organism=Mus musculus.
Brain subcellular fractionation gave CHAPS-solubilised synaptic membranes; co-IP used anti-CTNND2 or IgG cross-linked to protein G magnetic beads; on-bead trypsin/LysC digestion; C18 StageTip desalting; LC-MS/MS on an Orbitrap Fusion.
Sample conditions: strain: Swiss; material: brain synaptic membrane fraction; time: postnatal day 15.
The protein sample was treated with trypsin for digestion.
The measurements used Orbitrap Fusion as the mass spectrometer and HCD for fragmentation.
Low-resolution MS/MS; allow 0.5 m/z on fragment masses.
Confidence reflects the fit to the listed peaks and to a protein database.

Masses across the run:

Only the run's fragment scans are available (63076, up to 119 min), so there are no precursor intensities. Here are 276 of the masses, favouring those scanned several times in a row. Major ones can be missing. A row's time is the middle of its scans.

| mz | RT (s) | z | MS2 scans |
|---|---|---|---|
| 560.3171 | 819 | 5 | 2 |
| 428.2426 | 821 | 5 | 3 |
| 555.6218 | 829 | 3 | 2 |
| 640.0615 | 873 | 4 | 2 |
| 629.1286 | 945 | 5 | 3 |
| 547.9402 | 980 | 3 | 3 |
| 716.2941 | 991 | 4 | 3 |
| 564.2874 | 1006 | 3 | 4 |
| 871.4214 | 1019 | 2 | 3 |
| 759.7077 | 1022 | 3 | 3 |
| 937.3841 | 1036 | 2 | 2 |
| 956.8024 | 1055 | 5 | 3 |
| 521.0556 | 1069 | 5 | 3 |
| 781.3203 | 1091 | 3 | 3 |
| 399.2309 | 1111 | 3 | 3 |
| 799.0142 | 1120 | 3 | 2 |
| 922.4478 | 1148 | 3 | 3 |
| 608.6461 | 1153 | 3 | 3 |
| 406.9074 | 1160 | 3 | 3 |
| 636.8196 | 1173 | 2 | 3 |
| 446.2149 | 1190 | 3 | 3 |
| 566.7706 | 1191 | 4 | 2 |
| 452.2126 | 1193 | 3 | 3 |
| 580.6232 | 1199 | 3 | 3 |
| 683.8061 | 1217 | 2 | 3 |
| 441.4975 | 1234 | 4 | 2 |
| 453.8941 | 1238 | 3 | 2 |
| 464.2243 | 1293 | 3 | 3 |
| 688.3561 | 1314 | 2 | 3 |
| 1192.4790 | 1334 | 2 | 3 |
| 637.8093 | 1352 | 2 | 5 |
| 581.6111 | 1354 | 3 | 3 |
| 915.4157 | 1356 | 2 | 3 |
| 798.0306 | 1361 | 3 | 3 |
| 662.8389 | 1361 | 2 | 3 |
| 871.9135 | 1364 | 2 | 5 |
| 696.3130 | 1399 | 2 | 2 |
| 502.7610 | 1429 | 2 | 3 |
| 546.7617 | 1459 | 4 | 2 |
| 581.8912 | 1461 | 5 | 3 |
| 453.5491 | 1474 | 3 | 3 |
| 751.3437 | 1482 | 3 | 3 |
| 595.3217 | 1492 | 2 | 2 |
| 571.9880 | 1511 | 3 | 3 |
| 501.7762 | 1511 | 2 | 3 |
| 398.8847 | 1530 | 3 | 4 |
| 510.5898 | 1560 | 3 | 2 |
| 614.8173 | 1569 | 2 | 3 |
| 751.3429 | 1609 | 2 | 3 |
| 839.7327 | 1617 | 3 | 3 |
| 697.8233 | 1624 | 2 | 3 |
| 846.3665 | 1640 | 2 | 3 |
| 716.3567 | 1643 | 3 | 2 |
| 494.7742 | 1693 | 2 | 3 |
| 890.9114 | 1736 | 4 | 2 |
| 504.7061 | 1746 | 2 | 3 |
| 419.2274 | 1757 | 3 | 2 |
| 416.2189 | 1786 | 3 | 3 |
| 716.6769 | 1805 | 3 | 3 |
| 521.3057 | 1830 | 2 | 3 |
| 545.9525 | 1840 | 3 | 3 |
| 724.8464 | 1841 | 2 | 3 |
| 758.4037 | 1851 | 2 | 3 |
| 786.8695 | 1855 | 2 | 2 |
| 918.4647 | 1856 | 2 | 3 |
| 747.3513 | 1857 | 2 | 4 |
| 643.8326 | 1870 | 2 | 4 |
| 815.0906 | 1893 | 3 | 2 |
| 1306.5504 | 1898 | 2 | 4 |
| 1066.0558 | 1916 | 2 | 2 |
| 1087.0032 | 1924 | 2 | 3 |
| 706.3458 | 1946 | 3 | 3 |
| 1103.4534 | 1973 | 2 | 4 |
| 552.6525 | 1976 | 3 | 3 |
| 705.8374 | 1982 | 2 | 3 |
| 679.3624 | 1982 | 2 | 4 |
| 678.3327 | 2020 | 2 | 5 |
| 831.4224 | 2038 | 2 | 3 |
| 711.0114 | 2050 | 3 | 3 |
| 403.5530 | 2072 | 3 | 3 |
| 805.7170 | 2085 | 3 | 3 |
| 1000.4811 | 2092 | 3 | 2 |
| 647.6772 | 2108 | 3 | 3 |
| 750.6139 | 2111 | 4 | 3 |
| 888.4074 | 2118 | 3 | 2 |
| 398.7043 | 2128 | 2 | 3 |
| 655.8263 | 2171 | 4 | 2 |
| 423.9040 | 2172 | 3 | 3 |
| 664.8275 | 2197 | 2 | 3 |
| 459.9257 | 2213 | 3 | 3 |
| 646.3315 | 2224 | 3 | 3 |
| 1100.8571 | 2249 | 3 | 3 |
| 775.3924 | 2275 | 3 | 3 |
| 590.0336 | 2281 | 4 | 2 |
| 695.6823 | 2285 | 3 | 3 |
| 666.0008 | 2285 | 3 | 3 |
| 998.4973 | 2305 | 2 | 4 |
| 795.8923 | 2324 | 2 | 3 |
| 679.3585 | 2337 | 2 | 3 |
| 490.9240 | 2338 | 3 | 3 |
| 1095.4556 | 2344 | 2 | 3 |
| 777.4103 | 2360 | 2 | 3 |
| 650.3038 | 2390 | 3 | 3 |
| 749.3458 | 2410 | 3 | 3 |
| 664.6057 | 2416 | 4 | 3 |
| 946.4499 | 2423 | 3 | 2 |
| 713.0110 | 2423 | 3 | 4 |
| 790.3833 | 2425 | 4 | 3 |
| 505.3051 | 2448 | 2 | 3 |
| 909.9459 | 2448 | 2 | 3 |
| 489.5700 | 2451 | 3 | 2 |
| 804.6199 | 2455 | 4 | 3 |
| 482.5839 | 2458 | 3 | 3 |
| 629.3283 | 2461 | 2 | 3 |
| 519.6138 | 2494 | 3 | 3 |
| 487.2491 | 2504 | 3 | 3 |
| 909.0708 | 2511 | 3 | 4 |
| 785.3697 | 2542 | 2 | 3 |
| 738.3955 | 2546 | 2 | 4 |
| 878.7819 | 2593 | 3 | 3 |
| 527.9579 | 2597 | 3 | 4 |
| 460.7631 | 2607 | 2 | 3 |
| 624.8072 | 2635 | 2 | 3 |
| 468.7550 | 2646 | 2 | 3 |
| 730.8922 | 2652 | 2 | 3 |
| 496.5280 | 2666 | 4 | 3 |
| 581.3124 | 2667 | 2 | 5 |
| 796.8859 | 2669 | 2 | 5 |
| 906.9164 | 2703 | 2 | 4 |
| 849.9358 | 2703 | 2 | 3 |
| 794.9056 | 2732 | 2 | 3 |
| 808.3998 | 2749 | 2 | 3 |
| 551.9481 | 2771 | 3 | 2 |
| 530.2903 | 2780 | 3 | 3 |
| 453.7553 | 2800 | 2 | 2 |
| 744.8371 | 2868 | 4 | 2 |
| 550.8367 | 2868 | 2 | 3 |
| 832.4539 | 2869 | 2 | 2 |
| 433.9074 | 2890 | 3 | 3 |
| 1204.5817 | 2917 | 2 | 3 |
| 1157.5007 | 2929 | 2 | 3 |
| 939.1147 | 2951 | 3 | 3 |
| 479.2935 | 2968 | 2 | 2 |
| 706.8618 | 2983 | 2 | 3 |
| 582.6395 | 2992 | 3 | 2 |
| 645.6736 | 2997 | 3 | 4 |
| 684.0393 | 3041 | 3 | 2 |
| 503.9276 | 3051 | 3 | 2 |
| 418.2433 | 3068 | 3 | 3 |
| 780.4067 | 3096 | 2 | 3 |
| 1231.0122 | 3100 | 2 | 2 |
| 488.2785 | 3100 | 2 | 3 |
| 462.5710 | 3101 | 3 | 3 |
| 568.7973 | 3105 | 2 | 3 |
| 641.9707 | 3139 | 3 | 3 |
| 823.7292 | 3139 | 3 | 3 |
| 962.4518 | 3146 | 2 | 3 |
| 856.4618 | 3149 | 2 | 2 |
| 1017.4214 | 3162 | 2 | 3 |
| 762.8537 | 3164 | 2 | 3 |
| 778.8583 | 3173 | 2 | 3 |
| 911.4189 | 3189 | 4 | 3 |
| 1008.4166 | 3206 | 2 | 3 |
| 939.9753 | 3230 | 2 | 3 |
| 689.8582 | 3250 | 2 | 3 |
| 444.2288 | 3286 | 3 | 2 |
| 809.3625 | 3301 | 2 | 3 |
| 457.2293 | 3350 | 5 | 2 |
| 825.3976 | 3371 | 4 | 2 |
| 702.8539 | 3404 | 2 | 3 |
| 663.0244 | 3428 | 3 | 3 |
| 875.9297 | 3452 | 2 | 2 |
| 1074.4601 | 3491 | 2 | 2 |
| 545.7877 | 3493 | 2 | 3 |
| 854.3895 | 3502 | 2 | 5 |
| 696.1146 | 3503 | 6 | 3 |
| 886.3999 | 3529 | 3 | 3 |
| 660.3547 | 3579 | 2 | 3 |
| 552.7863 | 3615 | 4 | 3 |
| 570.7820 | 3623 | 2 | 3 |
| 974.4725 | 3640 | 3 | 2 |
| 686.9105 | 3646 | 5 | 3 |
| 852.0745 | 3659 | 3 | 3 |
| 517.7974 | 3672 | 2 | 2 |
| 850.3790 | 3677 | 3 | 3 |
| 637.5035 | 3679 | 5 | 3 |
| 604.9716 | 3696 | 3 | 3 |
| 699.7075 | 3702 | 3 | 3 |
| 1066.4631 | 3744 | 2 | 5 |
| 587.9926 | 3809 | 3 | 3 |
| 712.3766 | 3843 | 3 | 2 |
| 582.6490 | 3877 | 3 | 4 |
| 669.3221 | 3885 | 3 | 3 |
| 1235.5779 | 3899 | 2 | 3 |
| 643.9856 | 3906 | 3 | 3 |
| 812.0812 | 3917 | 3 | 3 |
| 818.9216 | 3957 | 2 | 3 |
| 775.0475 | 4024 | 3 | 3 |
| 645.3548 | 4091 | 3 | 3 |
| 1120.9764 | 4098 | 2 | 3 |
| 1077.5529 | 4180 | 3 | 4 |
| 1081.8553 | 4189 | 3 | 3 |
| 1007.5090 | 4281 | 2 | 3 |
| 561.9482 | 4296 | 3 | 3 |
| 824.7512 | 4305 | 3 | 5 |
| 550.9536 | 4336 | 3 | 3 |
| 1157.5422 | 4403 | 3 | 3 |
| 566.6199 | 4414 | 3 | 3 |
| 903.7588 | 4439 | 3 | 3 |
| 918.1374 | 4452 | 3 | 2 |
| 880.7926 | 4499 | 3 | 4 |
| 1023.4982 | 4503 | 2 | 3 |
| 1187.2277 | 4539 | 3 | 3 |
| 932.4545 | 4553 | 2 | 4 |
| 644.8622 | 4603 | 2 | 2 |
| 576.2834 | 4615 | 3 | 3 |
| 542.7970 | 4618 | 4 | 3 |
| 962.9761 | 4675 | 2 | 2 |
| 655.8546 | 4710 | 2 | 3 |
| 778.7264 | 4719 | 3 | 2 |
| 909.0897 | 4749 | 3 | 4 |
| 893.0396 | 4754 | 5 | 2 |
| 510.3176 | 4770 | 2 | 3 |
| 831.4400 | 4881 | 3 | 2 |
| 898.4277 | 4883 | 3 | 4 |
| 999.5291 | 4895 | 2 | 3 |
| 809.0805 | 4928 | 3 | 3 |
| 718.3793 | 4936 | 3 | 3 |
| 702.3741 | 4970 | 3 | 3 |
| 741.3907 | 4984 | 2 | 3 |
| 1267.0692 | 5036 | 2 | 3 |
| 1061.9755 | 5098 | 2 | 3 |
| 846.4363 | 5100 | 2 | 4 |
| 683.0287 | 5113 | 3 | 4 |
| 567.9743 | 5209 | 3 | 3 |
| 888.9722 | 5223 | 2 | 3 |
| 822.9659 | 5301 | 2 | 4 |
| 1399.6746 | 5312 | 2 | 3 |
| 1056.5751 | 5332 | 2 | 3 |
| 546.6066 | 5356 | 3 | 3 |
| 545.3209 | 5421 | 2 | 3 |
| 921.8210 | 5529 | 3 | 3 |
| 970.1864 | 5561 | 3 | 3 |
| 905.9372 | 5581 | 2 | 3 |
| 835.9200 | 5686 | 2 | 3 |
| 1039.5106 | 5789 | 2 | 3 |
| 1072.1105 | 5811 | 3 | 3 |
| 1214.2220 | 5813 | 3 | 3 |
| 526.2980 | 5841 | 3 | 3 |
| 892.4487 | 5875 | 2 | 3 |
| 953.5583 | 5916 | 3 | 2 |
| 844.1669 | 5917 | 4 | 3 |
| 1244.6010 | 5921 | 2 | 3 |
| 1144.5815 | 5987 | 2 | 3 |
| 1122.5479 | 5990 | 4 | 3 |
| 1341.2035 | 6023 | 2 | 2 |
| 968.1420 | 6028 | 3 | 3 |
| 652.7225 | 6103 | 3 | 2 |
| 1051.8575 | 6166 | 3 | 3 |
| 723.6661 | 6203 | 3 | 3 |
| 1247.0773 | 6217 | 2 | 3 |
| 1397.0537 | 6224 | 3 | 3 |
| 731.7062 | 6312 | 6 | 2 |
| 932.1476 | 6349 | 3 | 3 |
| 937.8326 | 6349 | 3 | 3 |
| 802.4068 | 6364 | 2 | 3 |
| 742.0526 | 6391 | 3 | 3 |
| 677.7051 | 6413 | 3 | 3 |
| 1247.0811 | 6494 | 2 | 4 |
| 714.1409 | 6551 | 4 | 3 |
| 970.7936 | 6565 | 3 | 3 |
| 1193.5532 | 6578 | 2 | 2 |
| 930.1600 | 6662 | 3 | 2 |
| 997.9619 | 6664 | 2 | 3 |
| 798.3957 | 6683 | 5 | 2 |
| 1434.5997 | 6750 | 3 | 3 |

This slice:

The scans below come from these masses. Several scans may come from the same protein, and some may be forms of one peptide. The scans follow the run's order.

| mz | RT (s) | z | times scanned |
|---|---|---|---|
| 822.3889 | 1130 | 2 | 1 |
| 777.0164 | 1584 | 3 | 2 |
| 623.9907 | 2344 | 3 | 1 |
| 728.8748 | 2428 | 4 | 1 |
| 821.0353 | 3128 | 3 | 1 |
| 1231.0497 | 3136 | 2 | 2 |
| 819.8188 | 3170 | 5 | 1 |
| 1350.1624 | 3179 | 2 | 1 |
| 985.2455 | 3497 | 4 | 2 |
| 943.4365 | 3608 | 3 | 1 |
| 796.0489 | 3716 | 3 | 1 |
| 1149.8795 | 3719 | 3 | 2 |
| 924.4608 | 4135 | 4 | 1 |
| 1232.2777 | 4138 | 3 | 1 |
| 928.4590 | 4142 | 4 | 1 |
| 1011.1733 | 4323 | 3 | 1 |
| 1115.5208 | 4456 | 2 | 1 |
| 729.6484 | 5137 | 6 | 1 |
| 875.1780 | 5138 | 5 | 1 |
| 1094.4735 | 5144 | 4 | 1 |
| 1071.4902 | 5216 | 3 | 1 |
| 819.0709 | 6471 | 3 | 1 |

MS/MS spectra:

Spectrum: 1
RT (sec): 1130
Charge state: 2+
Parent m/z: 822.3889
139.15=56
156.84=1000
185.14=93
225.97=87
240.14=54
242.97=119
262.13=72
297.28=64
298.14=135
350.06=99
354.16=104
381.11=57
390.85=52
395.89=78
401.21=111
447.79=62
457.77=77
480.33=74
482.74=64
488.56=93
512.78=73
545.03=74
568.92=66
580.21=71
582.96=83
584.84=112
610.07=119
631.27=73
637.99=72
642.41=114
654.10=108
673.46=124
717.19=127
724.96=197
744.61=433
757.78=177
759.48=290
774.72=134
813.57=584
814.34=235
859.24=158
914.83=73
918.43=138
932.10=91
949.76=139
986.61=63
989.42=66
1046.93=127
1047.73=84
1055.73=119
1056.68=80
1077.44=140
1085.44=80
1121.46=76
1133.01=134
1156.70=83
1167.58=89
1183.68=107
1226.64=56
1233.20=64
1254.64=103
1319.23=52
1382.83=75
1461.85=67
Peptide call: [Gln->pyro-Glu]-QNQSRESLEQAQSR
How sure: 99%
Source protein: Rap guanine nucleotide exchange factor 2 (Rapgef2, Q8CHG7)
Fragment matches: 262.13 y_2 | 918.43 y_8 | 354.16 b_3 | 1055.73 b_9 | 1183.68 b_10 | 1254.64 b_11 | 1382.83 b_12 | 580.21 b_5-NH3 | 1226.64 a_11 | 1056.68 b_9 13C

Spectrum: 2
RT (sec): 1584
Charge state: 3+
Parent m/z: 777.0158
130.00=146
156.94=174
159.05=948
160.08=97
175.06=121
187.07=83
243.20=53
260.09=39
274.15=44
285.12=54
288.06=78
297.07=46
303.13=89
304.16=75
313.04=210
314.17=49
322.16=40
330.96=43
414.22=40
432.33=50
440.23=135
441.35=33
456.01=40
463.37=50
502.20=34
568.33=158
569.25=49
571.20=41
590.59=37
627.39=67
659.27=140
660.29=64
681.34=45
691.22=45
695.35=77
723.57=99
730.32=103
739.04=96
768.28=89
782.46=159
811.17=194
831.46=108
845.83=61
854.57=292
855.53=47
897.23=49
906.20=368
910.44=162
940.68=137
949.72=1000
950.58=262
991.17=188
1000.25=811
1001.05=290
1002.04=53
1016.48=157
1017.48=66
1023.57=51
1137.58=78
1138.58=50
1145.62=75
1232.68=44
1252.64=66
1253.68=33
Peptide call: GSWTSCSSGSHDNIQTIQHQR
How sure: 99%
Source protein: Rap guanine nucleotide exchange factor 2 (Rapgef2, Q8CHG7)
Fragment matches: 175.06 y_1 | 440.23 y_3 | 568.33 y_4 | 782.46 y_6 | 910.44 y_7 | 1023.57 y_8 | 1137.58 y_9 | 1252.64 y_10 | 695.35 y_11++ | 739.04 y_12++ | 811.17 y_14++ | 854.57 y_15++ | 906.20 y_16++ | 949.72 y_17++ | 1000.25 y_18++ | 432.33 b_4 | 940.68 y_17-H2O++ | 991.17 y_18-H2O++ | 414.22 b_4-H2O | 691.22 b_7-H2O | 768.28 a_8 | 303.13 y_2 or a_3 | 159.05 imm W | 441.35 y_3 13C | 569.25 y_4 13C | 1138.58 y_9 13C | 1253.68 y_10 13C

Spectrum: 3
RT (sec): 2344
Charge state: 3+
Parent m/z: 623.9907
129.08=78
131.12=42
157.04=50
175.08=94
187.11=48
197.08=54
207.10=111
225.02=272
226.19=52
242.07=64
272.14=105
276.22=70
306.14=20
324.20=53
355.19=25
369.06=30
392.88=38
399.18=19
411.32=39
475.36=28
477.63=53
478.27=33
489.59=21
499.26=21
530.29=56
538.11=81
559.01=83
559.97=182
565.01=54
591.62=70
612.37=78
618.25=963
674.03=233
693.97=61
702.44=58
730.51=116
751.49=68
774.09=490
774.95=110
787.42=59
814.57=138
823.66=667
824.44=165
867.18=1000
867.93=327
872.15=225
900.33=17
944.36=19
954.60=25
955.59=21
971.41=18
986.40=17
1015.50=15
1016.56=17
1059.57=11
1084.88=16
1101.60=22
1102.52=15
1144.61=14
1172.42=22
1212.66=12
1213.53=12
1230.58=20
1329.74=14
Peptide call: HSVSIVESNLGVGRMER
How sure: 99%
Source protein: Rap guanine nucleotide exchange factor 2 (Rapgef2, Q8CHG7)
Fragment matches: 175.08 y_1 | 559.97 y_10++ | 674.03 y_12++ | 730.51 y_13++ | 774.09 y_14++ | 823.66 y_15++ | 867.18 y_16++ | 225.02 b_2 | 324.20 b_3 | 157.04 y_1-H2O | 787.42 y_7-NH3 | 1101.60 y_10-NH3 | 814.57 y_15-H2O++ | 207.10 b_2-H2O | 197.08 a_2 | 618.25 parent-H2O+++ | 1102.52 y_10-NH3 13C

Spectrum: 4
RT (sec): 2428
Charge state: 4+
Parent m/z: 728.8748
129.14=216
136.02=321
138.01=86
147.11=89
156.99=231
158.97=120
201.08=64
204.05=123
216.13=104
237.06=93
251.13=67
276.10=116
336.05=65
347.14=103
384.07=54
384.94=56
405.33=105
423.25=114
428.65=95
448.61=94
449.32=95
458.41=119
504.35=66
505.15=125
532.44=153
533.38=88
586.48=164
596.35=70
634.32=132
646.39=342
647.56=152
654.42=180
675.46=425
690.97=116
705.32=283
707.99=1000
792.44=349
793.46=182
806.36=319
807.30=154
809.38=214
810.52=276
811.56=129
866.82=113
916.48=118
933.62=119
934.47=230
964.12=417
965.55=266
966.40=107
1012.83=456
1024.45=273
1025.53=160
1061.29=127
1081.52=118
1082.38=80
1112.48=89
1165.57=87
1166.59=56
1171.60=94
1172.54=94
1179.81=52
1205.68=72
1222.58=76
Peptide call: LGEKPAPVPPPGEDALRSGGAAPSEPGSSGK
How sure: 90%
Source protein: Synaptotagmin-7 (Syt7, A0A498WGM0)
Fragment matches: 147.11 y_1 | 204.05 y_2 | 532.44 y_6 | 423.25 y_9++ | 916.48 y_10 | 964.12 y_21++ | 1012.83 y_22++ | 1061.29 y_23++ | 707.99 y_23+++ | 596.35 b_6 | 347.14 b_7++ | 792.44 b_8 | 129.14 y_1-H2O | 1171.60 y_14-NH3 | 675.46 y_22+++ or b_7-H2O | 793.46 b_8 13C

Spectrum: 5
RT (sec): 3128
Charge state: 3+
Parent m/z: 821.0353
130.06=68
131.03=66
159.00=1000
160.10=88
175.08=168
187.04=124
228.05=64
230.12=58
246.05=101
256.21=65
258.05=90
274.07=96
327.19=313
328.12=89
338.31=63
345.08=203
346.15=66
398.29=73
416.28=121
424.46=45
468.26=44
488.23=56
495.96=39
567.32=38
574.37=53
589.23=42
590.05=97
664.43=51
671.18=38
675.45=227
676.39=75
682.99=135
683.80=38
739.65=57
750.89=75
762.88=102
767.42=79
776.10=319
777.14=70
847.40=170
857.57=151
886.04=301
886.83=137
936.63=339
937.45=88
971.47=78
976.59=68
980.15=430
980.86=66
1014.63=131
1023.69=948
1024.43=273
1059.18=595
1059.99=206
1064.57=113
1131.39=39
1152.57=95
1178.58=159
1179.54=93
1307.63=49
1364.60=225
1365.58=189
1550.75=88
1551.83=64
Peptide call: ASWASSTGYWGEDSEGDTGTIKR
How sure: 99%
Source protein: Rap guanine nucleotide exchange factor 2 (Rapgef2, Q8CHG7)
Fragment matches: 175.08 y_1 | 416.28 y_3 | 574.37 y_5 | 675.45 y_6 | 338.31 y_6++ | 847.40 y_8 | 424.46 y_8++ | 976.59 y_9 | 1178.58 y_11 | 590.05 y_11++ | 1307.63 y_12 | 1364.60 y_13 | 682.99 y_13++ | 1550.75 y_14 | 776.10 y_14++ | 857.57 y_15++ | 886.04 y_16++ | 936.63 y_17++ | 980.15 y_18++ | 1059.18 y_20++ | 345.08 b_3 | 327.19 b_3-H2O | 1014.63 y_19-H2O++ or b_20-H2O++ | 1023.69 y_19++ or b_20++ | 676.39 y_6 13C | 1179.54 y_11 13C | 1365.58 y_13 13C | 1551.83 y_14 13C

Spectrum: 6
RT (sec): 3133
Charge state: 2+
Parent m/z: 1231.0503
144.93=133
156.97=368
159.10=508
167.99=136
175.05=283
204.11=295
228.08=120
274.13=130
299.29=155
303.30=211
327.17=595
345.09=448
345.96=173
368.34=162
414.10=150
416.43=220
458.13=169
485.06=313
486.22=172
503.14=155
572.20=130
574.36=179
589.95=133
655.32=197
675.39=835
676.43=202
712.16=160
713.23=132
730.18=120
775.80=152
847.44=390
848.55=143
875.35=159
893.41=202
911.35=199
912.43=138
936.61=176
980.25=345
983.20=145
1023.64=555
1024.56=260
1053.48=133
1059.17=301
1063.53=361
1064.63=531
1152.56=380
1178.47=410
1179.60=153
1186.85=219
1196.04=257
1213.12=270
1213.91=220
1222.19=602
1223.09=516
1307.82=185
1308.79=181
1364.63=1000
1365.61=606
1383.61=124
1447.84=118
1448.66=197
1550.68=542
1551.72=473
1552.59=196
Same neutral mass as scan 5, at another charge and at about the same time. The peaks in common include scan 5's y_11, y_11++, y_13, y_14, y_14++, y_17++, y_18++ and y_20++.
Peptide call: ASWASSTGYWGEDSEGDTGTIKR
How sure: 99%
Source protein: Rap guanine nucleotide exchange factor 2 (Rapgef2, Q8CHG7)
Fragment matches: 175.05 y_1 | 303.30 y_2 | 574.36 y_5 | 675.39 y_6 | 847.44 y_8 | 1063.53 y_10 | 1178.47 y_11 | 589.95 y_11++ | 1364.63 y_13 | 1550.68 y_14 | 775.80 y_14++ | 936.61 y_17++ | 980.25 y_18++ | 1023.64 y_19++ | 1059.17 y_20++ | 345.09 b_3 | 503.14 b_5 | 911.35 b_9 | 327.17 b_3-H2O | 572.20 b_6-H2O | 893.41 b_9-H2O | 1222.19 parent-H2O++ | 676.43 y_6 13C | 848.55 y_8 13C | 912.43 b_9 13C | 1179.60 y_11 13C | 1365.61 y_13 13C | 1551.72 y_14 13C

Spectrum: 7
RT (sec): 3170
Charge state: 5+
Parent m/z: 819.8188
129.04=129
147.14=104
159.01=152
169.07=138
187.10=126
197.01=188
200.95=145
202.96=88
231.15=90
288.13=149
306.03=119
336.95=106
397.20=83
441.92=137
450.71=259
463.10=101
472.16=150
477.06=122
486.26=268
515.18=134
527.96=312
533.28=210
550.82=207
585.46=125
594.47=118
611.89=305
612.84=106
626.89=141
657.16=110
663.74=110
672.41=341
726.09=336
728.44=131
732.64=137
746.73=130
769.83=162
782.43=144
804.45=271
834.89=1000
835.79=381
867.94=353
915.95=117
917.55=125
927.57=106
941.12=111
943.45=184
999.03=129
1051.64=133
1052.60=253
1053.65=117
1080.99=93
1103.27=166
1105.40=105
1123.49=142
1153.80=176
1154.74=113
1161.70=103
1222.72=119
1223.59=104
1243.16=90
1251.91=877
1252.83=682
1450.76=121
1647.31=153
Peptide call: RGGKDVSAEAESSSMVPVTTEEAKPVPMPAHIAVTPSTTK picked at isotope +2
How sure: 90%
Source protein: Rap guanine nucleotide exchange factor 2 (Rapgef2, Q8CHG7)
Fragment matches: 147.14 y_1 | 533.28 y_5 | 804.45 y_8 | 917.55 y_9 | 527.96 y_10++ | 1222.72 y_12 | 611.89 y_12++ | 1450.76 y_14 | 726.09 y_14++ | 1052.60 y_20++ | 1103.27 y_21++ | 1153.80 y_22++ | 1251.91 y_24++ | 834.89 y_24+++ | 867.94 y_25+++ | 450.71 b_9++ | 550.82 b_11++ | 594.47 b_12++ | 231.15 y_2-NH3 | 197.01 b_2-NH3 | 943.45 a_10 | 129.04 a_1 or y_1-H2O | 486.26 b_10++ or a_5 | 672.41 a_7 or b_14-H2O++ | 1223.59 y_12 13C

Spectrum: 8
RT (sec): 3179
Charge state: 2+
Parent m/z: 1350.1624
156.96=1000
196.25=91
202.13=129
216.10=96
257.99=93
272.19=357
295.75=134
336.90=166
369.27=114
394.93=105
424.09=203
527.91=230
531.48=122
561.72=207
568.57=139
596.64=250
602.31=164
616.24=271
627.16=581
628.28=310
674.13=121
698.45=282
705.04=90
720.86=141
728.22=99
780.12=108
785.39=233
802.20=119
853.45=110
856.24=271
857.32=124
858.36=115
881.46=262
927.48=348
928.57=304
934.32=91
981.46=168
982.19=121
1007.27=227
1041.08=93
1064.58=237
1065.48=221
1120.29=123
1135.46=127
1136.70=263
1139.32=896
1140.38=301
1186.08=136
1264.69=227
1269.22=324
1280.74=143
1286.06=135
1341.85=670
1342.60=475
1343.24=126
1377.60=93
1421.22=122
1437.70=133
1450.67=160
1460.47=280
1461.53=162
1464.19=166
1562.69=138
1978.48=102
Peptide call: [Gln->pyro-Glu]-QPSQPTTSQSLGQLQAHAASAPGSNPR
How sure: 90%
Source protein: Synaptotagmin-7 (Syt7, A0A498WGM0)
Fragment matches: 272.19 y_2 | 627.16 y_6 | 698.45 y_7 | 785.39 y_8 | 927.48 y_10 | 1064.58 y_11 | 1135.46 y_12 | 881.46 y_18++ | 424.09 b_4 | 369.27 y_3-NH3 | 628.28 y_6 13C

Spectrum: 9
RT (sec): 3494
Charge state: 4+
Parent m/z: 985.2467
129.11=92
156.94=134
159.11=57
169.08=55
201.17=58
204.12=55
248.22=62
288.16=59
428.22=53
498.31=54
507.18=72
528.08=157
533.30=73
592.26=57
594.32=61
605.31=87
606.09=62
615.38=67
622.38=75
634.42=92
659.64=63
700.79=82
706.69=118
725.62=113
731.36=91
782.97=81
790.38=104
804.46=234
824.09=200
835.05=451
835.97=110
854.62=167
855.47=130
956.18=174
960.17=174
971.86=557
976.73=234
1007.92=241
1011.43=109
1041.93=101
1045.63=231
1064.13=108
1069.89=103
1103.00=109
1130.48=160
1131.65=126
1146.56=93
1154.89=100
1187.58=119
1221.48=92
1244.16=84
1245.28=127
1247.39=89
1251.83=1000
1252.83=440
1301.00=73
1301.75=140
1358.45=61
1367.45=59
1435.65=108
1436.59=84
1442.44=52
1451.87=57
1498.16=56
Peptide call: GGKDVSAEAESSSMVPVTTEEAKPVPMPAHIAVTPSTTK picked at isotope +1
How sure: 90%
Source protein: Rap guanine nucleotide exchange factor 2 (Rapgef2, Q8CHG7)
Fragment matches: 248.22 y_2 | 533.30 y_5 | 634.42 y_6 | 804.46 y_8 | 528.08 y_10++ | 1103.00 y_21++ | 1251.83 y_24++ | 835.05 y_24+++ | 1301.00 y_25++ | 1041.93 y_30+++ | 615.38 b_7 | 1435.65 b_15 | 1244.16 b_25++ | 1442.44 b_29++ | 129.11 y_1-H2O | 1187.58 b_13-H2O | 1436.59 b_15 13C

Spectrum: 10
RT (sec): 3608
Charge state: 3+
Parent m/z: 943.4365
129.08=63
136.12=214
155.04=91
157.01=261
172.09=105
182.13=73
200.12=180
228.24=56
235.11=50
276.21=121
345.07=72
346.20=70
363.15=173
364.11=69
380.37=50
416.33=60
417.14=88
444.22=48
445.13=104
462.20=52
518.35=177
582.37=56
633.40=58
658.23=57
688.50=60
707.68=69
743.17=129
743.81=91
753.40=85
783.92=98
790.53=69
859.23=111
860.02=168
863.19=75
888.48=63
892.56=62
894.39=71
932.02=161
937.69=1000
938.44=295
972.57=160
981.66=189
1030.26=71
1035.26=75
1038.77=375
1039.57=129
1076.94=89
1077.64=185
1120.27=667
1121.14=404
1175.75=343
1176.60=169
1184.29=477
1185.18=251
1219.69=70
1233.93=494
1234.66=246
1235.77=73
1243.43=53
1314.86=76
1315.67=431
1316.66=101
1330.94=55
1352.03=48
Peptide call: QAYVQYNEDNVERDIQTEDIETR
How sure: 99%
Source protein: Cytoplasmic dynein 2 intermediate chain 1 (Dync2i1, Q8C761)
Fragment matches: 276.21 y_2 | 518.35 y_4 | 633.40 y_5 | 1219.69 y_10 | 688.50 y_11++ | 859.23 y_14++ | 981.66 y_16++ | 1038.77 y_17++ | 1120.27 y_18++ | 1184.29 y_19++ | 1233.93 y_20++ | 200.12 b_2 | 363.15 b_3 | 462.20 b_4 | 753.40 b_6 | 157.01 y_1-H2O | 743.81 y_12-H2O++ | 972.57 y_16-H2O++ | 345.07 b_3-H2O | 444.22 b_4-H2O | 445.13 b_4-NH3 | 172.09 a_2 | 937.69 parent-H2O+++ | 136.12 imm Y

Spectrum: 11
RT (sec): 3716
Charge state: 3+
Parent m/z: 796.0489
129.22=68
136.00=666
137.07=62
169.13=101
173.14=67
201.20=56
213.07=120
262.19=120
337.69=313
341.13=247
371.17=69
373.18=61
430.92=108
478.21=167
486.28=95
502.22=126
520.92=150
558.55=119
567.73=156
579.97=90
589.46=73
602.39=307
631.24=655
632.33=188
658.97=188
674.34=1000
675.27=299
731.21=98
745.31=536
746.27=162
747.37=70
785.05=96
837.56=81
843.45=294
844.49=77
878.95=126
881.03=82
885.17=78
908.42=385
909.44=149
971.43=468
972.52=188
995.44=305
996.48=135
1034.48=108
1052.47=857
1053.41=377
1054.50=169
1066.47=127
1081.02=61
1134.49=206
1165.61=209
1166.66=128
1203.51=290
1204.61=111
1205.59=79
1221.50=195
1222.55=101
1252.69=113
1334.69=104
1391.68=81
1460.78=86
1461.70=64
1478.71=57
Peptide call: RTLMEPDQYSLGSYAPVSESR
How sure: 99%
Source protein: Rap guanine nucleotide exchange factor 2 (Rapgef2, Q8CHG7)
Fragment matches: 262.19 y_2 | 478.21 y_4 | 674.34 y_6 | 337.69 y_6++ | 745.31 y_7 | 908.42 y_8 | 995.44 y_9 | 1052.47 y_10 | 1165.61 y_11 | 1252.69 y_12 | 371.17 b_3 | 502.22 b_4 | 631.24 b_5 | 843.45 b_7 | 971.43 b_8 | 486.28 b_8++ | 1134.49 b_9 | 567.73 b_9++ | 1221.50 b_10 | 1334.69 b_11 | 1391.68 b_12 | 1478.71 b_13 | 1034.48 y_10-H2O | 1203.51 b_10-H2O | 602.39 b_10-H2O++ | 658.97 b_11-H2O++ | 129.22 a_1 | 136.00 imm Y | 632.33 b_5 13C | 675.27 y_6 13C | 746.27 y_7 13C | 844.49 b_7 13C | 909.44 y_8 13C | 972.52 b_8 13C | 996.48 y_9 13C | 1053.41 y_10 13C | 1166.66 y_11 13C | 1204.61 b_10-H2O 13C | 1222.55 b_10 13C

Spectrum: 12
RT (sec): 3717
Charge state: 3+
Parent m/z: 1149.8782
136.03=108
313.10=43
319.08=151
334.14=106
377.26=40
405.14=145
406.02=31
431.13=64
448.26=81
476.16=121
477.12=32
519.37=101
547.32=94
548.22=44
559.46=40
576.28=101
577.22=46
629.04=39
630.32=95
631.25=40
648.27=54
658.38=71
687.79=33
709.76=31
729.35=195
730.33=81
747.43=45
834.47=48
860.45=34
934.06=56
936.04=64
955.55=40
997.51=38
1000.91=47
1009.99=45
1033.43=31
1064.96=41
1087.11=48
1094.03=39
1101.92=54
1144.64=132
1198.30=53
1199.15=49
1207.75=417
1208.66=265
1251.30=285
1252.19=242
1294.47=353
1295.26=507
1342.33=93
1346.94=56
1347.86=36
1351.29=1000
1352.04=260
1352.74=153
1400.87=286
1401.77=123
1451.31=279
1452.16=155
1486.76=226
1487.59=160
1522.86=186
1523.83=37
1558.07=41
Peptide call: GLYAAATVISSPSTEELSHDQGDRASLDAADSGR
How sure: 90%
Source protein: Rap guanine nucleotide exchange factor 2 (Rapgef2, Q8CHG7)
Fragment matches: 319.08 y_3 | 576.28 y_6 | 709.76 y_14++ | 936.04 y_18++ | 1000.91 y_19++ | 1064.96 y_20++ | 1207.75 y_23++ | 1251.30 y_24++ | 1294.47 y_25++ | 1351.29 y_26++ | 1400.87 y_27++ | 934.06 y_27+++ | 1451.31 y_28++ | 1486.76 y_29++ | 334.14 b_3 | 405.14 b_4 | 476.16 b_5 | 547.32 b_6 | 648.27 b_7 | 747.43 b_8 | 860.45 b_9 | 630.32 b_7-H2O | 729.35 b_8-H2O | 448.26 a_5 | 136.03 imm Y | 406.02 b_4 13C | 477.12 b_5 13C | 548.22 b_6 13C | 577.22 y_6 13C | 631.25 b_7-H2O 13C | 730.33 b_8-H2O 13C

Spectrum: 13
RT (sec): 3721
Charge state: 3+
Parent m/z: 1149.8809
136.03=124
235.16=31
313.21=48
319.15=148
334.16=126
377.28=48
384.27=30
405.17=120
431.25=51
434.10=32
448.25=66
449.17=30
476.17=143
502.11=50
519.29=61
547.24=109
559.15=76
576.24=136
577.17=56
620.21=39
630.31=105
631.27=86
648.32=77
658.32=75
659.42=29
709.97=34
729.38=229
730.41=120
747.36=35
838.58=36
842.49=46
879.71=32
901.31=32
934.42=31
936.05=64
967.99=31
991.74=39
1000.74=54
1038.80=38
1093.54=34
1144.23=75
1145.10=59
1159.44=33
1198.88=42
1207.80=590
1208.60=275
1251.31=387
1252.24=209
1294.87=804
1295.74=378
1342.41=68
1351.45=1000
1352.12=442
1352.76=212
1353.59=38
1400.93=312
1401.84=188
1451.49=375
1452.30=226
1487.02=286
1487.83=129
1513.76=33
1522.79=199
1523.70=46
The same precursor as scan 12 and at about the same time. Shared peaks include that scan's y_18++, y_23++, y_24++, y_25++, y_26++, y_27++, y_28++ and y_29++.
Peptide call: GLYAAATVISSPSTEELSHDQGDRASLDAADSGR
How sure: 99%
Source protein: Rap guanine nucleotide exchange factor 2 (Rapgef2, Q8CHG7)
Fragment matches: 319.15 y_3 | 434.10 y_4 | 576.24 y_6 | 936.05 y_18++ | 1207.80 y_23++ | 1251.31 y_24++ | 1294.87 y_25++ | 1351.45 y_26++ | 1400.93 y_27++ | 1451.49 y_28++ | 1487.02 y_29++ | 334.16 b_3 | 405.17 b_4 | 476.17 b_5 | 547.24 b_6 | 648.32 b_7 | 747.36 b_8 | 559.15 y_6-NH3 | 630.31 b_7-H2O | 729.38 b_8-H2O | 842.49 b_9-H2O | 377.28 a_4 | 448.25 a_5 | 519.29 a_6 | 136.03 imm Y | 577.17 y_6 13C | 730.41 b_8-H2O 13C

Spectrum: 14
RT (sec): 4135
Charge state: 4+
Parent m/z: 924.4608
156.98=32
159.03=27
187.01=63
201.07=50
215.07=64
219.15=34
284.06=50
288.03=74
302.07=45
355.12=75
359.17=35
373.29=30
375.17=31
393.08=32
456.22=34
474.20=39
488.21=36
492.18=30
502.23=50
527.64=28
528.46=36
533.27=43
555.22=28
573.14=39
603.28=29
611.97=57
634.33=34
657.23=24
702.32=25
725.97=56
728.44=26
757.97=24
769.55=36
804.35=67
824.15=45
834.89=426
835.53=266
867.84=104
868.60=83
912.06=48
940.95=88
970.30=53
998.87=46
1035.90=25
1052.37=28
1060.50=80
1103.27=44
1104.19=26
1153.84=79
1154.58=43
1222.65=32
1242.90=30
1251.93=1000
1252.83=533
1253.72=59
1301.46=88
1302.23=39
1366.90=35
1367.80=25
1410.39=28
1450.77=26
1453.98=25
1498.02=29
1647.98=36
Peptide call: DVSAEAESSSMVPVTTEEAKPVPMPAHIAVTPSTTK
How sure: 99%
Source protein: Rap guanine nucleotide exchange factor 2 (Rapgef2, Q8CHG7)
Fragment matches: 533.27 y_5 | 634.33 y_6 | 804.35 y_8 | 1222.65 y_12 | 611.97 y_12++ | 1450.77 y_14 | 725.97 y_14++ | 824.15 y_16++ | 1103.27 y_21++ | 1153.84 y_22++ | 1251.93 y_24++ | 834.89 y_24+++ | 1301.46 y_25++ | 867.84 y_25+++ | 1366.90 y_26++ | 1410.39 y_27++ | 940.95 y_27+++ | 1453.98 y_28++ | 215.07 b_2 | 302.07 b_3 | 373.29 b_4 | 502.23 b_5 | 573.14 b_6 | 702.32 b_7 | 284.06 b_3-H2O | 355.12 b_4-H2O | 555.22 b_6-H2O

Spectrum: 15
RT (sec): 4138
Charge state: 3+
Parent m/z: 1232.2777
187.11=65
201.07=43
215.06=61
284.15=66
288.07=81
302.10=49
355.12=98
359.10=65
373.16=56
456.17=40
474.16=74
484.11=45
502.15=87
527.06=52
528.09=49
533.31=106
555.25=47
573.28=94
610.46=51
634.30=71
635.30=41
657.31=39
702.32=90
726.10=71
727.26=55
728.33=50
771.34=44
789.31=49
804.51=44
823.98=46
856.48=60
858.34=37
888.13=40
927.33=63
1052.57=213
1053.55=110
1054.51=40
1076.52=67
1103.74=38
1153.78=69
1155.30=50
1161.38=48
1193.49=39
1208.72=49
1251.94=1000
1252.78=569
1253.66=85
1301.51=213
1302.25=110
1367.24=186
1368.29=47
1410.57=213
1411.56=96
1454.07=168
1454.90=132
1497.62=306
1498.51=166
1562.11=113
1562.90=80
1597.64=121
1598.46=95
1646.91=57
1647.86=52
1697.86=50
The same neutral mass as scan 14, at another charge and at about the same time. Recurring here: that scan's y_8, y_14++, y_16++, y_22++, y_24++, y_25++, y_27++ and y_28++.
Peptide call: DVSAEAESSSMVPVTTEEAKPVPMPAHIAVTPSTTK
How sure: 99%
Source protein: Rap guanine nucleotide exchange factor 2 (Rapgef2, Q8CHG7)
Fragment matches: 533.31 y_5 | 634.30 y_6 | 804.51 y_8 | 726.10 y_14++ | 1646.91 y_16 | 823.98 y_16++ | 888.13 y_17++ | 1052.57 y_20++ | 1153.78 y_22++ | 1251.94 y_24++ | 1301.51 y_25++ | 1410.57 y_27++ | 1454.07 y_28++ | 1497.62 y_29++ | 1562.11 y_30++ | 1597.64 y_31++ | 215.06 b_2 | 302.10 b_3 | 373.16 b_4 | 502.15 b_5 | 573.28 b_6 | 702.32 b_7 | 789.31 b_8 | 1193.49 b_12 | 284.15 b_3-H2O | 355.12 b_4-H2O | 555.25 b_6-H2O | 771.34 b_8-H2O | 858.34 b_9-H2O | 1076.52 b_11-H2O | 1647.86 y_16 13C

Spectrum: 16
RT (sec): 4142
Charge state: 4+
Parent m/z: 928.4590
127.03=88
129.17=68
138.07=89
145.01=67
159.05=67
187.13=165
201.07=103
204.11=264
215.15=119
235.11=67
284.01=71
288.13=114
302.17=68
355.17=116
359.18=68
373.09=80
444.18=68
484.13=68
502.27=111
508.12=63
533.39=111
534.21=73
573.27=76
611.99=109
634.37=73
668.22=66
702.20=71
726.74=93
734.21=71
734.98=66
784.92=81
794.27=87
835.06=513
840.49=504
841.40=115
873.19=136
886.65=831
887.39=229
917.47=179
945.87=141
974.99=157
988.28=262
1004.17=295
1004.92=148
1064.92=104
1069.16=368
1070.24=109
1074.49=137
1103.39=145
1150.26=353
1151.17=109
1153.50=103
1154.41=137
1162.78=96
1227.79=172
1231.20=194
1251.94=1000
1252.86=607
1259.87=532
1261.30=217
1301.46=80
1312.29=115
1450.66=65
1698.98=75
Relative to scan 14, this peptide measures about 15.99 Da heavier. Recurring here: scan 14's y_6, y_12++, y_14, y_21++, y_22++, y_24++, y_24+++ and y_25++. Moved by the same mass, divided by the ion's charge: that scan's y_27+++ to 945.87.
Peptide call: DVSAEAESSSM[Oxidation]VPVTTEEAKPVPMPAHIAVTPSTTK
How sure: 95%
Source protein: Rap guanine nucleotide exchange factor 2 (Rapgef2, Q8CHG7)
Fragment matches: 533.39 y_5 | 634.37 y_6 | 917.47 y_9 | 611.99 y_12++ | 1450.66 y_14 | 988.28 y_19++ | 1103.39 y_21++ | 1153.50 y_22++ | 1251.94 y_24++ | 835.06 y_24+++ | 1301.46 y_25++ | 945.87 y_27+++ | 974.99 y_28+++ | 1004.17 y_29+++ | 215.15 b_2 | 302.17 b_3 | 373.09 b_4 | 502.27 b_5 | 573.27 b_6 | 702.20 b_7 | 129.17 y_1-H2O | 284.01 b_3-H2O | 355.17 b_4-H2O | 484.13 b_5-H2O | 187.13 a_2 or b_4++

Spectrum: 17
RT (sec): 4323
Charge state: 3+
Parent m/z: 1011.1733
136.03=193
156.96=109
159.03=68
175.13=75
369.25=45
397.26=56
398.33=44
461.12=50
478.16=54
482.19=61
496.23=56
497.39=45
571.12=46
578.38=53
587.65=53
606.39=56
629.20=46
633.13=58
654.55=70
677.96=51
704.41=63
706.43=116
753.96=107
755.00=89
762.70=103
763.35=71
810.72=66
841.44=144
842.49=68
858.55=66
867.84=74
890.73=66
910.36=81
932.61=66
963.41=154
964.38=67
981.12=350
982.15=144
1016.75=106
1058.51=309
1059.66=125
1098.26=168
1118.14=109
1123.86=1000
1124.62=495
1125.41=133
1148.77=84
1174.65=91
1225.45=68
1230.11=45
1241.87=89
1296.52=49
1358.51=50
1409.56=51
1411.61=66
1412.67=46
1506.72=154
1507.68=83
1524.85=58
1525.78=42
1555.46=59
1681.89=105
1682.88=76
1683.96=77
Peptide call: YREPPPTPPGYVGIPIADFPEGPCHPAR picked at isotope +1
How sure: 90%
Source protein: Rap guanine nucleotide exchange factor 2 (Rapgef2, Q8CHG7)
Fragment matches: 175.13 y_1 | 369.25 y_7++ | 963.41 y_9 | 482.19 y_9++ | 1225.45 y_11 | 1296.52 y_12 | 1409.56 y_13 | 1506.72 y_14 | 810.72 y_15++ | 841.44 b_7 | 677.96 b_12++ | 1411.61 b_13 | 706.43 b_13++ | 1524.85 b_14 | 762.70 b_14++ | 867.84 b_16++ | 156.96 y_1-H2O | 910.36 a_8 | 753.96 y_14++ or b_14-H2O++ | 136.03 imm Y | 842.49 b_7 13C | 964.38 y_9 13C | 1412.67 b_13 13C | 1507.68 y_14 13C | 1525.78 b_14 13C

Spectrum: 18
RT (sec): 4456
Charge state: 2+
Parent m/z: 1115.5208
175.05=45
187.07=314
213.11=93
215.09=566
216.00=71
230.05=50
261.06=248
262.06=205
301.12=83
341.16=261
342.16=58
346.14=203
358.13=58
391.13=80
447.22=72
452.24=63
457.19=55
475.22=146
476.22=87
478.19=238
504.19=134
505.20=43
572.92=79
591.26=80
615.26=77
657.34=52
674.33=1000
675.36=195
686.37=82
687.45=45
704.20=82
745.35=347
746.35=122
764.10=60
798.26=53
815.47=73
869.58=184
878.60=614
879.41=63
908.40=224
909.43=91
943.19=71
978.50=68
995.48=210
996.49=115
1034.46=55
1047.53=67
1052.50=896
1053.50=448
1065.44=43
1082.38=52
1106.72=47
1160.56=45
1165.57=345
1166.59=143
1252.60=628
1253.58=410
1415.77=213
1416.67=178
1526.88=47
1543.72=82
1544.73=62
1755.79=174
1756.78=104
Compared with scan 11, the neutral mass is about 156.10 Da lighter. Shared peaks include scan 11's y_4, y_6, y_7, y_8, y_9, y_10, y_11 and y_12. Moved by the same mass: scan 11's b_3 to 215.09 (b_2 here), b_4 to 346.14 (b_3 here), b_5 to 475.22 (b_4 here), b_8 to 815.47 (b_7 here), b_10 to 1065.44 (b_9 here).
Peptide call: TLMEPDQYSLGSYAPVSESR
How sure: 99%
Source protein: Rap guanine nucleotide exchange factor 2 (Rapgef2, Q8CHG7)
Fragment matches: 175.05 y_1 | 391.13 y_3 | 478.19 y_4 | 674.33 y_6 | 745.35 y_7 | 908.40 y_8 | 995.48 y_9 | 1052.50 y_10 | 1165.57 y_11 | 1252.60 y_12 | 1415.77 y_13 | 1543.72 y_14 | 1755.79 y_16 | 878.60 y_16++ | 943.19 y_17++ | 215.09 b_2 | 346.14 b_3 | 475.22 b_4 | 815.47 b_7 | 1065.44 b_9 | 657.34 y_6-NH3 | 1034.46 y_10-H2O | 869.58 y_16-H2O++ | 457.19 b_4-H2O | 798.26 b_7-NH3 | 1047.53 b_9-H2O | 1160.56 b_10-H2O | 187.07 a_2 | 447.22 a_4 | 1106.72 parent-H2O++ | 675.36 y_6 13C | 746.35 y_7 13C | 909.43 y_8 13C | 996.49 y_9 13C | 1053.50 y_10 13C | 1166.59 y_11 13C | 1253.58 y_12 13C | 1416.67 y_13 13C | 1544.73 y_14 13C | 1756.78 y_16 13C

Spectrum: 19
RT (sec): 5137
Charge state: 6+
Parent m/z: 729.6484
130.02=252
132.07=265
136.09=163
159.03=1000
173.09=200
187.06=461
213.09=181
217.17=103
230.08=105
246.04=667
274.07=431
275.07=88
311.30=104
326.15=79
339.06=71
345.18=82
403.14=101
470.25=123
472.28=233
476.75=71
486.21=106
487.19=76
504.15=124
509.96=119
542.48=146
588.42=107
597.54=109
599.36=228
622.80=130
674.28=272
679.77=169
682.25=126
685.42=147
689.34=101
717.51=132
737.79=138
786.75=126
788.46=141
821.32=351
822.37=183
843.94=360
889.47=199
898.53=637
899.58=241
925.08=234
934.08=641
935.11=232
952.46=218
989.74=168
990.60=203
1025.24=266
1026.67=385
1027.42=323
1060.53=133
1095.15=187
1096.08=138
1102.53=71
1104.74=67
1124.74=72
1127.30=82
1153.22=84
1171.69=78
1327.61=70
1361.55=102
Peptide call: SWETLPFGHTHFDYSGDAASIWASGGHMDQMMFSDHSTK picked at isotope +1
How sure: 85%
Other contenders: other (15%)
Source protein: Rap guanine nucleotide exchange factor 2 (Rapgef2, Q8CHG7)
Fragment matches: 472.28 y_4 | 674.28 y_6 | 821.32 y_7 | 952.46 y_8 | 476.75 y_8++ | 542.48 y_9++ | 898.53 y_16++ | 934.08 y_17++ | 1127.30 y_20++ | 1327.61 y_25++ | 274.07 b_2 | 403.14 b_3 | 504.15 b_4 | 989.74 b_17++ | 1025.24 b_18++ | 1060.53 b_19++ | 130.02 y_1-NH3 | 230.08 y_2-H2O | 486.21 b_4-H2O | 1095.15 b_20-H2O++ | 246.04 a_2 | 1027.42 y_28+++ or y_18++ | 136.09 imm Y | 159.03 imm W | 822.37 y_7 13C

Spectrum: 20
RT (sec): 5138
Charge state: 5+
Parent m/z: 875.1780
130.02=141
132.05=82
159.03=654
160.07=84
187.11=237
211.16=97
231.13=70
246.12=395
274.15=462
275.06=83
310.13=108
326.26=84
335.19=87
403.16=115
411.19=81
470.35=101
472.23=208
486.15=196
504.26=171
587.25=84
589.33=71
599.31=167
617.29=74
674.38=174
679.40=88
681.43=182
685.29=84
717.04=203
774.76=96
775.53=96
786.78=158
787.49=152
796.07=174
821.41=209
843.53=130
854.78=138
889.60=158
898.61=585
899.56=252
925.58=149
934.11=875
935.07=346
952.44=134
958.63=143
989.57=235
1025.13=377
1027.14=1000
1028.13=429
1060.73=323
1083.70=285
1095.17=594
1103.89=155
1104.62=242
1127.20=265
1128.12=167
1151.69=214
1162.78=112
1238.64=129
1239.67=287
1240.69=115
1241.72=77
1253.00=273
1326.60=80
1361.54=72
Peptide call: SWETLPFGHTHFDYSGDAASIWASGGHMDQMMFSDHSTK
How sure: 99%
Source protein: Rap guanine nucleotide exchange factor 2 (Rapgef2, Q8CHG7)
Fragment matches: 335.19 y_3 | 472.23 y_4 | 587.25 y_5 | 674.38 y_6 | 821.41 y_7 | 411.19 y_7++ | 952.44 y_8 | 1326.60 y_11 | 898.61 y_16++ | 934.11 y_17++ | 1127.20 y_20++ | 1162.78 y_21++ | 274.15 b_2 | 403.16 b_3 | 504.26 b_4 | 617.29 b_5 | 989.57 b_17++ | 1025.13 b_18++ | 1060.73 b_19++ | 1103.89 b_20++ | 130.02 y_1-NH3 | 231.13 y_2-NH3 | 486.15 b_4-H2O | 599.31 b_5-H2O | 843.53 b_7-H2O | 1095.17 b_20-H2O++ | 1151.69 b_21-H2O++ | 246.12 a_2 | 589.33 a_5 | 1027.14 y_18++ or y_28+++ | 1083.70 y_19++ or y_9 | 159.03 imm W

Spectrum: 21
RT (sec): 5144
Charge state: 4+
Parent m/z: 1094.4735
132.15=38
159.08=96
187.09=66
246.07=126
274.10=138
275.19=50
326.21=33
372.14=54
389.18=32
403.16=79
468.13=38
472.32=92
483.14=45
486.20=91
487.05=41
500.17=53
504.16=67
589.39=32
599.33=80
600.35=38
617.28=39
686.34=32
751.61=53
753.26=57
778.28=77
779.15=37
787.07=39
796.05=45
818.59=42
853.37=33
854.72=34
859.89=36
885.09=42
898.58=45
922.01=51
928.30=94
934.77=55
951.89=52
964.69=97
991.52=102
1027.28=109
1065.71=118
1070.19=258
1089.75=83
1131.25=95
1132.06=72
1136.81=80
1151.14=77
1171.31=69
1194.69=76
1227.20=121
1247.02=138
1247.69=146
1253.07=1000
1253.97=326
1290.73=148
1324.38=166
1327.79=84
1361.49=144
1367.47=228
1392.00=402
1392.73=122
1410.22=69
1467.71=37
Peptide call: SWETLPFGHTHFDYSGDAASIWASGGHMDQMMFSDHSTK picked at isotope +3
How sure: 90%
Source protein: Rap guanine nucleotide exchange factor 2 (Rapgef2, Q8CHG7)
Fragment matches: 472.32 y_4 | 898.58 y_16++ | 1327.79 y_25++ | 1171.31 y_32+++ | 274.10 b_2 | 403.16 b_3 | 504.16 b_4 | 617.28 b_5 | 778.28 b_13++ | 486.20 b_4-H2O | 599.33 b_5-H2O | 246.07 a_2 | 589.39 a_5 | 686.34 a_6 | 1027.28 y_28+++ or y_18++ | 159.08 imm W | 487.05 b_4-H2O 13C | 600.35 b_5-H2O 13C

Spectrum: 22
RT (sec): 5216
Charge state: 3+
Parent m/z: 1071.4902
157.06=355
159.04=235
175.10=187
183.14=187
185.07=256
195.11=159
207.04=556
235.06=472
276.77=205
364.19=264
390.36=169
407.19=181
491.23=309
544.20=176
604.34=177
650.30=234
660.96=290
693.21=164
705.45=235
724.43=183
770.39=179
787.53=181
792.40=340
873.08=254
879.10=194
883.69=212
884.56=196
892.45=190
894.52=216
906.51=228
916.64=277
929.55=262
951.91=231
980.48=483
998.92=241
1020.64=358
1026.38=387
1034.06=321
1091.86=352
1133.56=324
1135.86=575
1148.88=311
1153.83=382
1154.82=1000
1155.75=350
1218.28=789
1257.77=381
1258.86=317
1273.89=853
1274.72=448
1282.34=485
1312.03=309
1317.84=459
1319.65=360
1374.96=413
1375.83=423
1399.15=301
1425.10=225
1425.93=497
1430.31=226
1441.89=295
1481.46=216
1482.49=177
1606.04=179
Peptide call: SFETNAQEDTMESHLETELDLSTITSAGR
How sure: 99%
Source protein: Leucine-rich repeat transmembrane neuronal protein 3 (Lrrtm3, Q8BZ81)
Fragment matches: 175.10 y_1 | 390.36 y_4 | 491.23 y_5 | 604.34 y_6 | 705.45 y_7 | 792.40 y_8 | 1020.64 y_10 | 1133.56 y_11 | 1606.04 y_15 | 980.48 y_18++ | 1153.83 y_21++ | 1218.28 y_22++ | 1282.34 y_23++ | 1317.84 y_24++ | 879.10 y_24+++ | 1374.96 y_25++ | 1425.10 y_26++ | 235.06 b_2 | 364.19 b_3 | 650.30 b_6 | 1154.82 b_20++ | 157.06 y_1-H2O | 906.51 y_17-H2O++ | 207.04 a_2

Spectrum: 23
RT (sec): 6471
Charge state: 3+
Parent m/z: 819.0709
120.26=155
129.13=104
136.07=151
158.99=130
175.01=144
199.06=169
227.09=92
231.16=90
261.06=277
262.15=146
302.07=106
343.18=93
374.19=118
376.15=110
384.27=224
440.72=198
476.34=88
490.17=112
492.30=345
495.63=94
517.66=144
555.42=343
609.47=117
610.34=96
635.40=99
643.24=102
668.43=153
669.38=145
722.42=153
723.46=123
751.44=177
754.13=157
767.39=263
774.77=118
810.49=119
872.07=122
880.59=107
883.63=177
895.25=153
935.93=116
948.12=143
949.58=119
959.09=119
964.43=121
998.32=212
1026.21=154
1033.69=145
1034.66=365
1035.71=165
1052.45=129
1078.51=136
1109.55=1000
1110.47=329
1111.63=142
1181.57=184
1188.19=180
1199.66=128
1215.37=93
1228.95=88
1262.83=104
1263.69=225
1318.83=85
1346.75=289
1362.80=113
Peptide call: RATPIEVLCESFPEEMATYLR
How sure: 99%
Source protein: Casein kinase I isoform gamma-2 (Csnk1g2, Q8BVP5)
Fragment matches: 175.01 y_1 | 883.63 y_7 | 1109.55 y_9 | 555.42 y_9++ | 959.09 y_16++ | 668.43 b_6 | 767.39 b_7 | 384.27 b_7++ | 880.59 b_8 | 440.72 b_8++ | 492.30 b_9++ | 1199.66 b_11 | 1346.75 b_12 | 722.42 b_13++ | 129.13 a_1 | 120.26 imm F | 136.07 imm Y | 1110.47 y_9 13C

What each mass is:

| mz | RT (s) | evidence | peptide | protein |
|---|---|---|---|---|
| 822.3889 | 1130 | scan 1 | [Gln->pyro-Glu]-QNQSRESLEQAQSR | Rapgef2 |
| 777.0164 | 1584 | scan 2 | GSWTSCSSGSHDNIQTIQHQR | Rapgef2 |
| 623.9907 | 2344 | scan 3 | HSVSIVESNLGVGRMER | Rapgef2 |
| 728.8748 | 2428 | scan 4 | LGEKPAPVPPPGEDALRSGGAAPSEPGSSGK | Syt7 |
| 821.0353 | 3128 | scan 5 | ASWASSTGYWGEDSEGDTGTIKR | Rapgef2 |
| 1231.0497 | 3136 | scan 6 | ASWASSTGYWGEDSEGDTGTIKR | Rapgef2 |
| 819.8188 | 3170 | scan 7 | RGGKDVSAEAESSSMVPVTTEEAKPVPMPAHIAVTPSTTK picked at isotope +2 | Rapgef2 |
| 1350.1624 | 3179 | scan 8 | [Gln->pyro-Glu]-QPSQPTTSQSLGQLQAHAASAPGSNPR | Syt7 |
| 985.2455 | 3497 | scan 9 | GGKDVSAEAESSSMVPVTTEEAKPVPMPAHIAVTPSTTK picked at isotope +1 | Rapgef2 |
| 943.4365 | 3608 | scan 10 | QAYVQYNEDNVERDIQTEDIETR | Dync2i1 |
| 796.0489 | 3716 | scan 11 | RTLMEPDQYSLGSYAPVSESR | Rapgef2 |
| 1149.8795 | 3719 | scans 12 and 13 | GLYAAATVISSPSTEELSHDQGDRASLDAADSGR | Rapgef2 |
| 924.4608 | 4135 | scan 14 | DVSAEAESSSMVPVTTEEAKPVPMPAHIAVTPSTTK | Rapgef2 |
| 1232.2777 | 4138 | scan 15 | DVSAEAESSSMVPVTTEEAKPVPMPAHIAVTPSTTK | Rapgef2 |
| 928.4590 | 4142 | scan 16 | DVSAEAESSSM[Oxidation]VPVTTEEAKPVPMPAHIAVTPSTTK | Rapgef2 |
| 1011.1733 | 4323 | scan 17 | YREPPPTPPGYVGIPIADFPEGPCHPAR picked at isotope +1 | Rapgef2 |
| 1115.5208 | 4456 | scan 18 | TLMEPDQYSLGSYAPVSESR | Rapgef2 |
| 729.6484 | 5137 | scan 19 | SWETLPFGHTHFDYSGDAASIWASGGHMDQMMFSDHSTK picked at isotope +1 | Rapgef2 |
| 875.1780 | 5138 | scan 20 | SWETLPFGHTHFDYSGDAASIWASGGHMDQMMFSDHSTK | Rapgef2 |
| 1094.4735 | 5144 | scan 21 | SWETLPFGHTHFDYSGDAASIWASGGHMDQMMFSDHSTK picked at isotope +3 | Rapgef2 |
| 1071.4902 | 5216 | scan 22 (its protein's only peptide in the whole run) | SFETNAQEDTMESHLETELDLSTITSAGR | Lrrtm3 (rests on one peptide) |
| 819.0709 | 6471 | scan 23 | RATPIEVLCESFPEEMATYLR | Csnk1g2 |

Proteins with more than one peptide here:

- Scans 1, 2, 3, 5, 6, 7, 9, 11, 12, 13, 14, 15, 16, 17, 18, 19, 20 and 21: 12 peptides of Rap guanine nucleotide exchange factor 2 (Rapgef2, Q8CHG7). These scans cover residues 1174-1305, 1309-1385 and 1395-1422 of its 1496 residues.
- Scans 4 and 8: 2 peptides of Synaptotagmin-7 (Syt7, A0A498WGM0). These scans cover residues 140-170 and 240-266 of its 687 residues.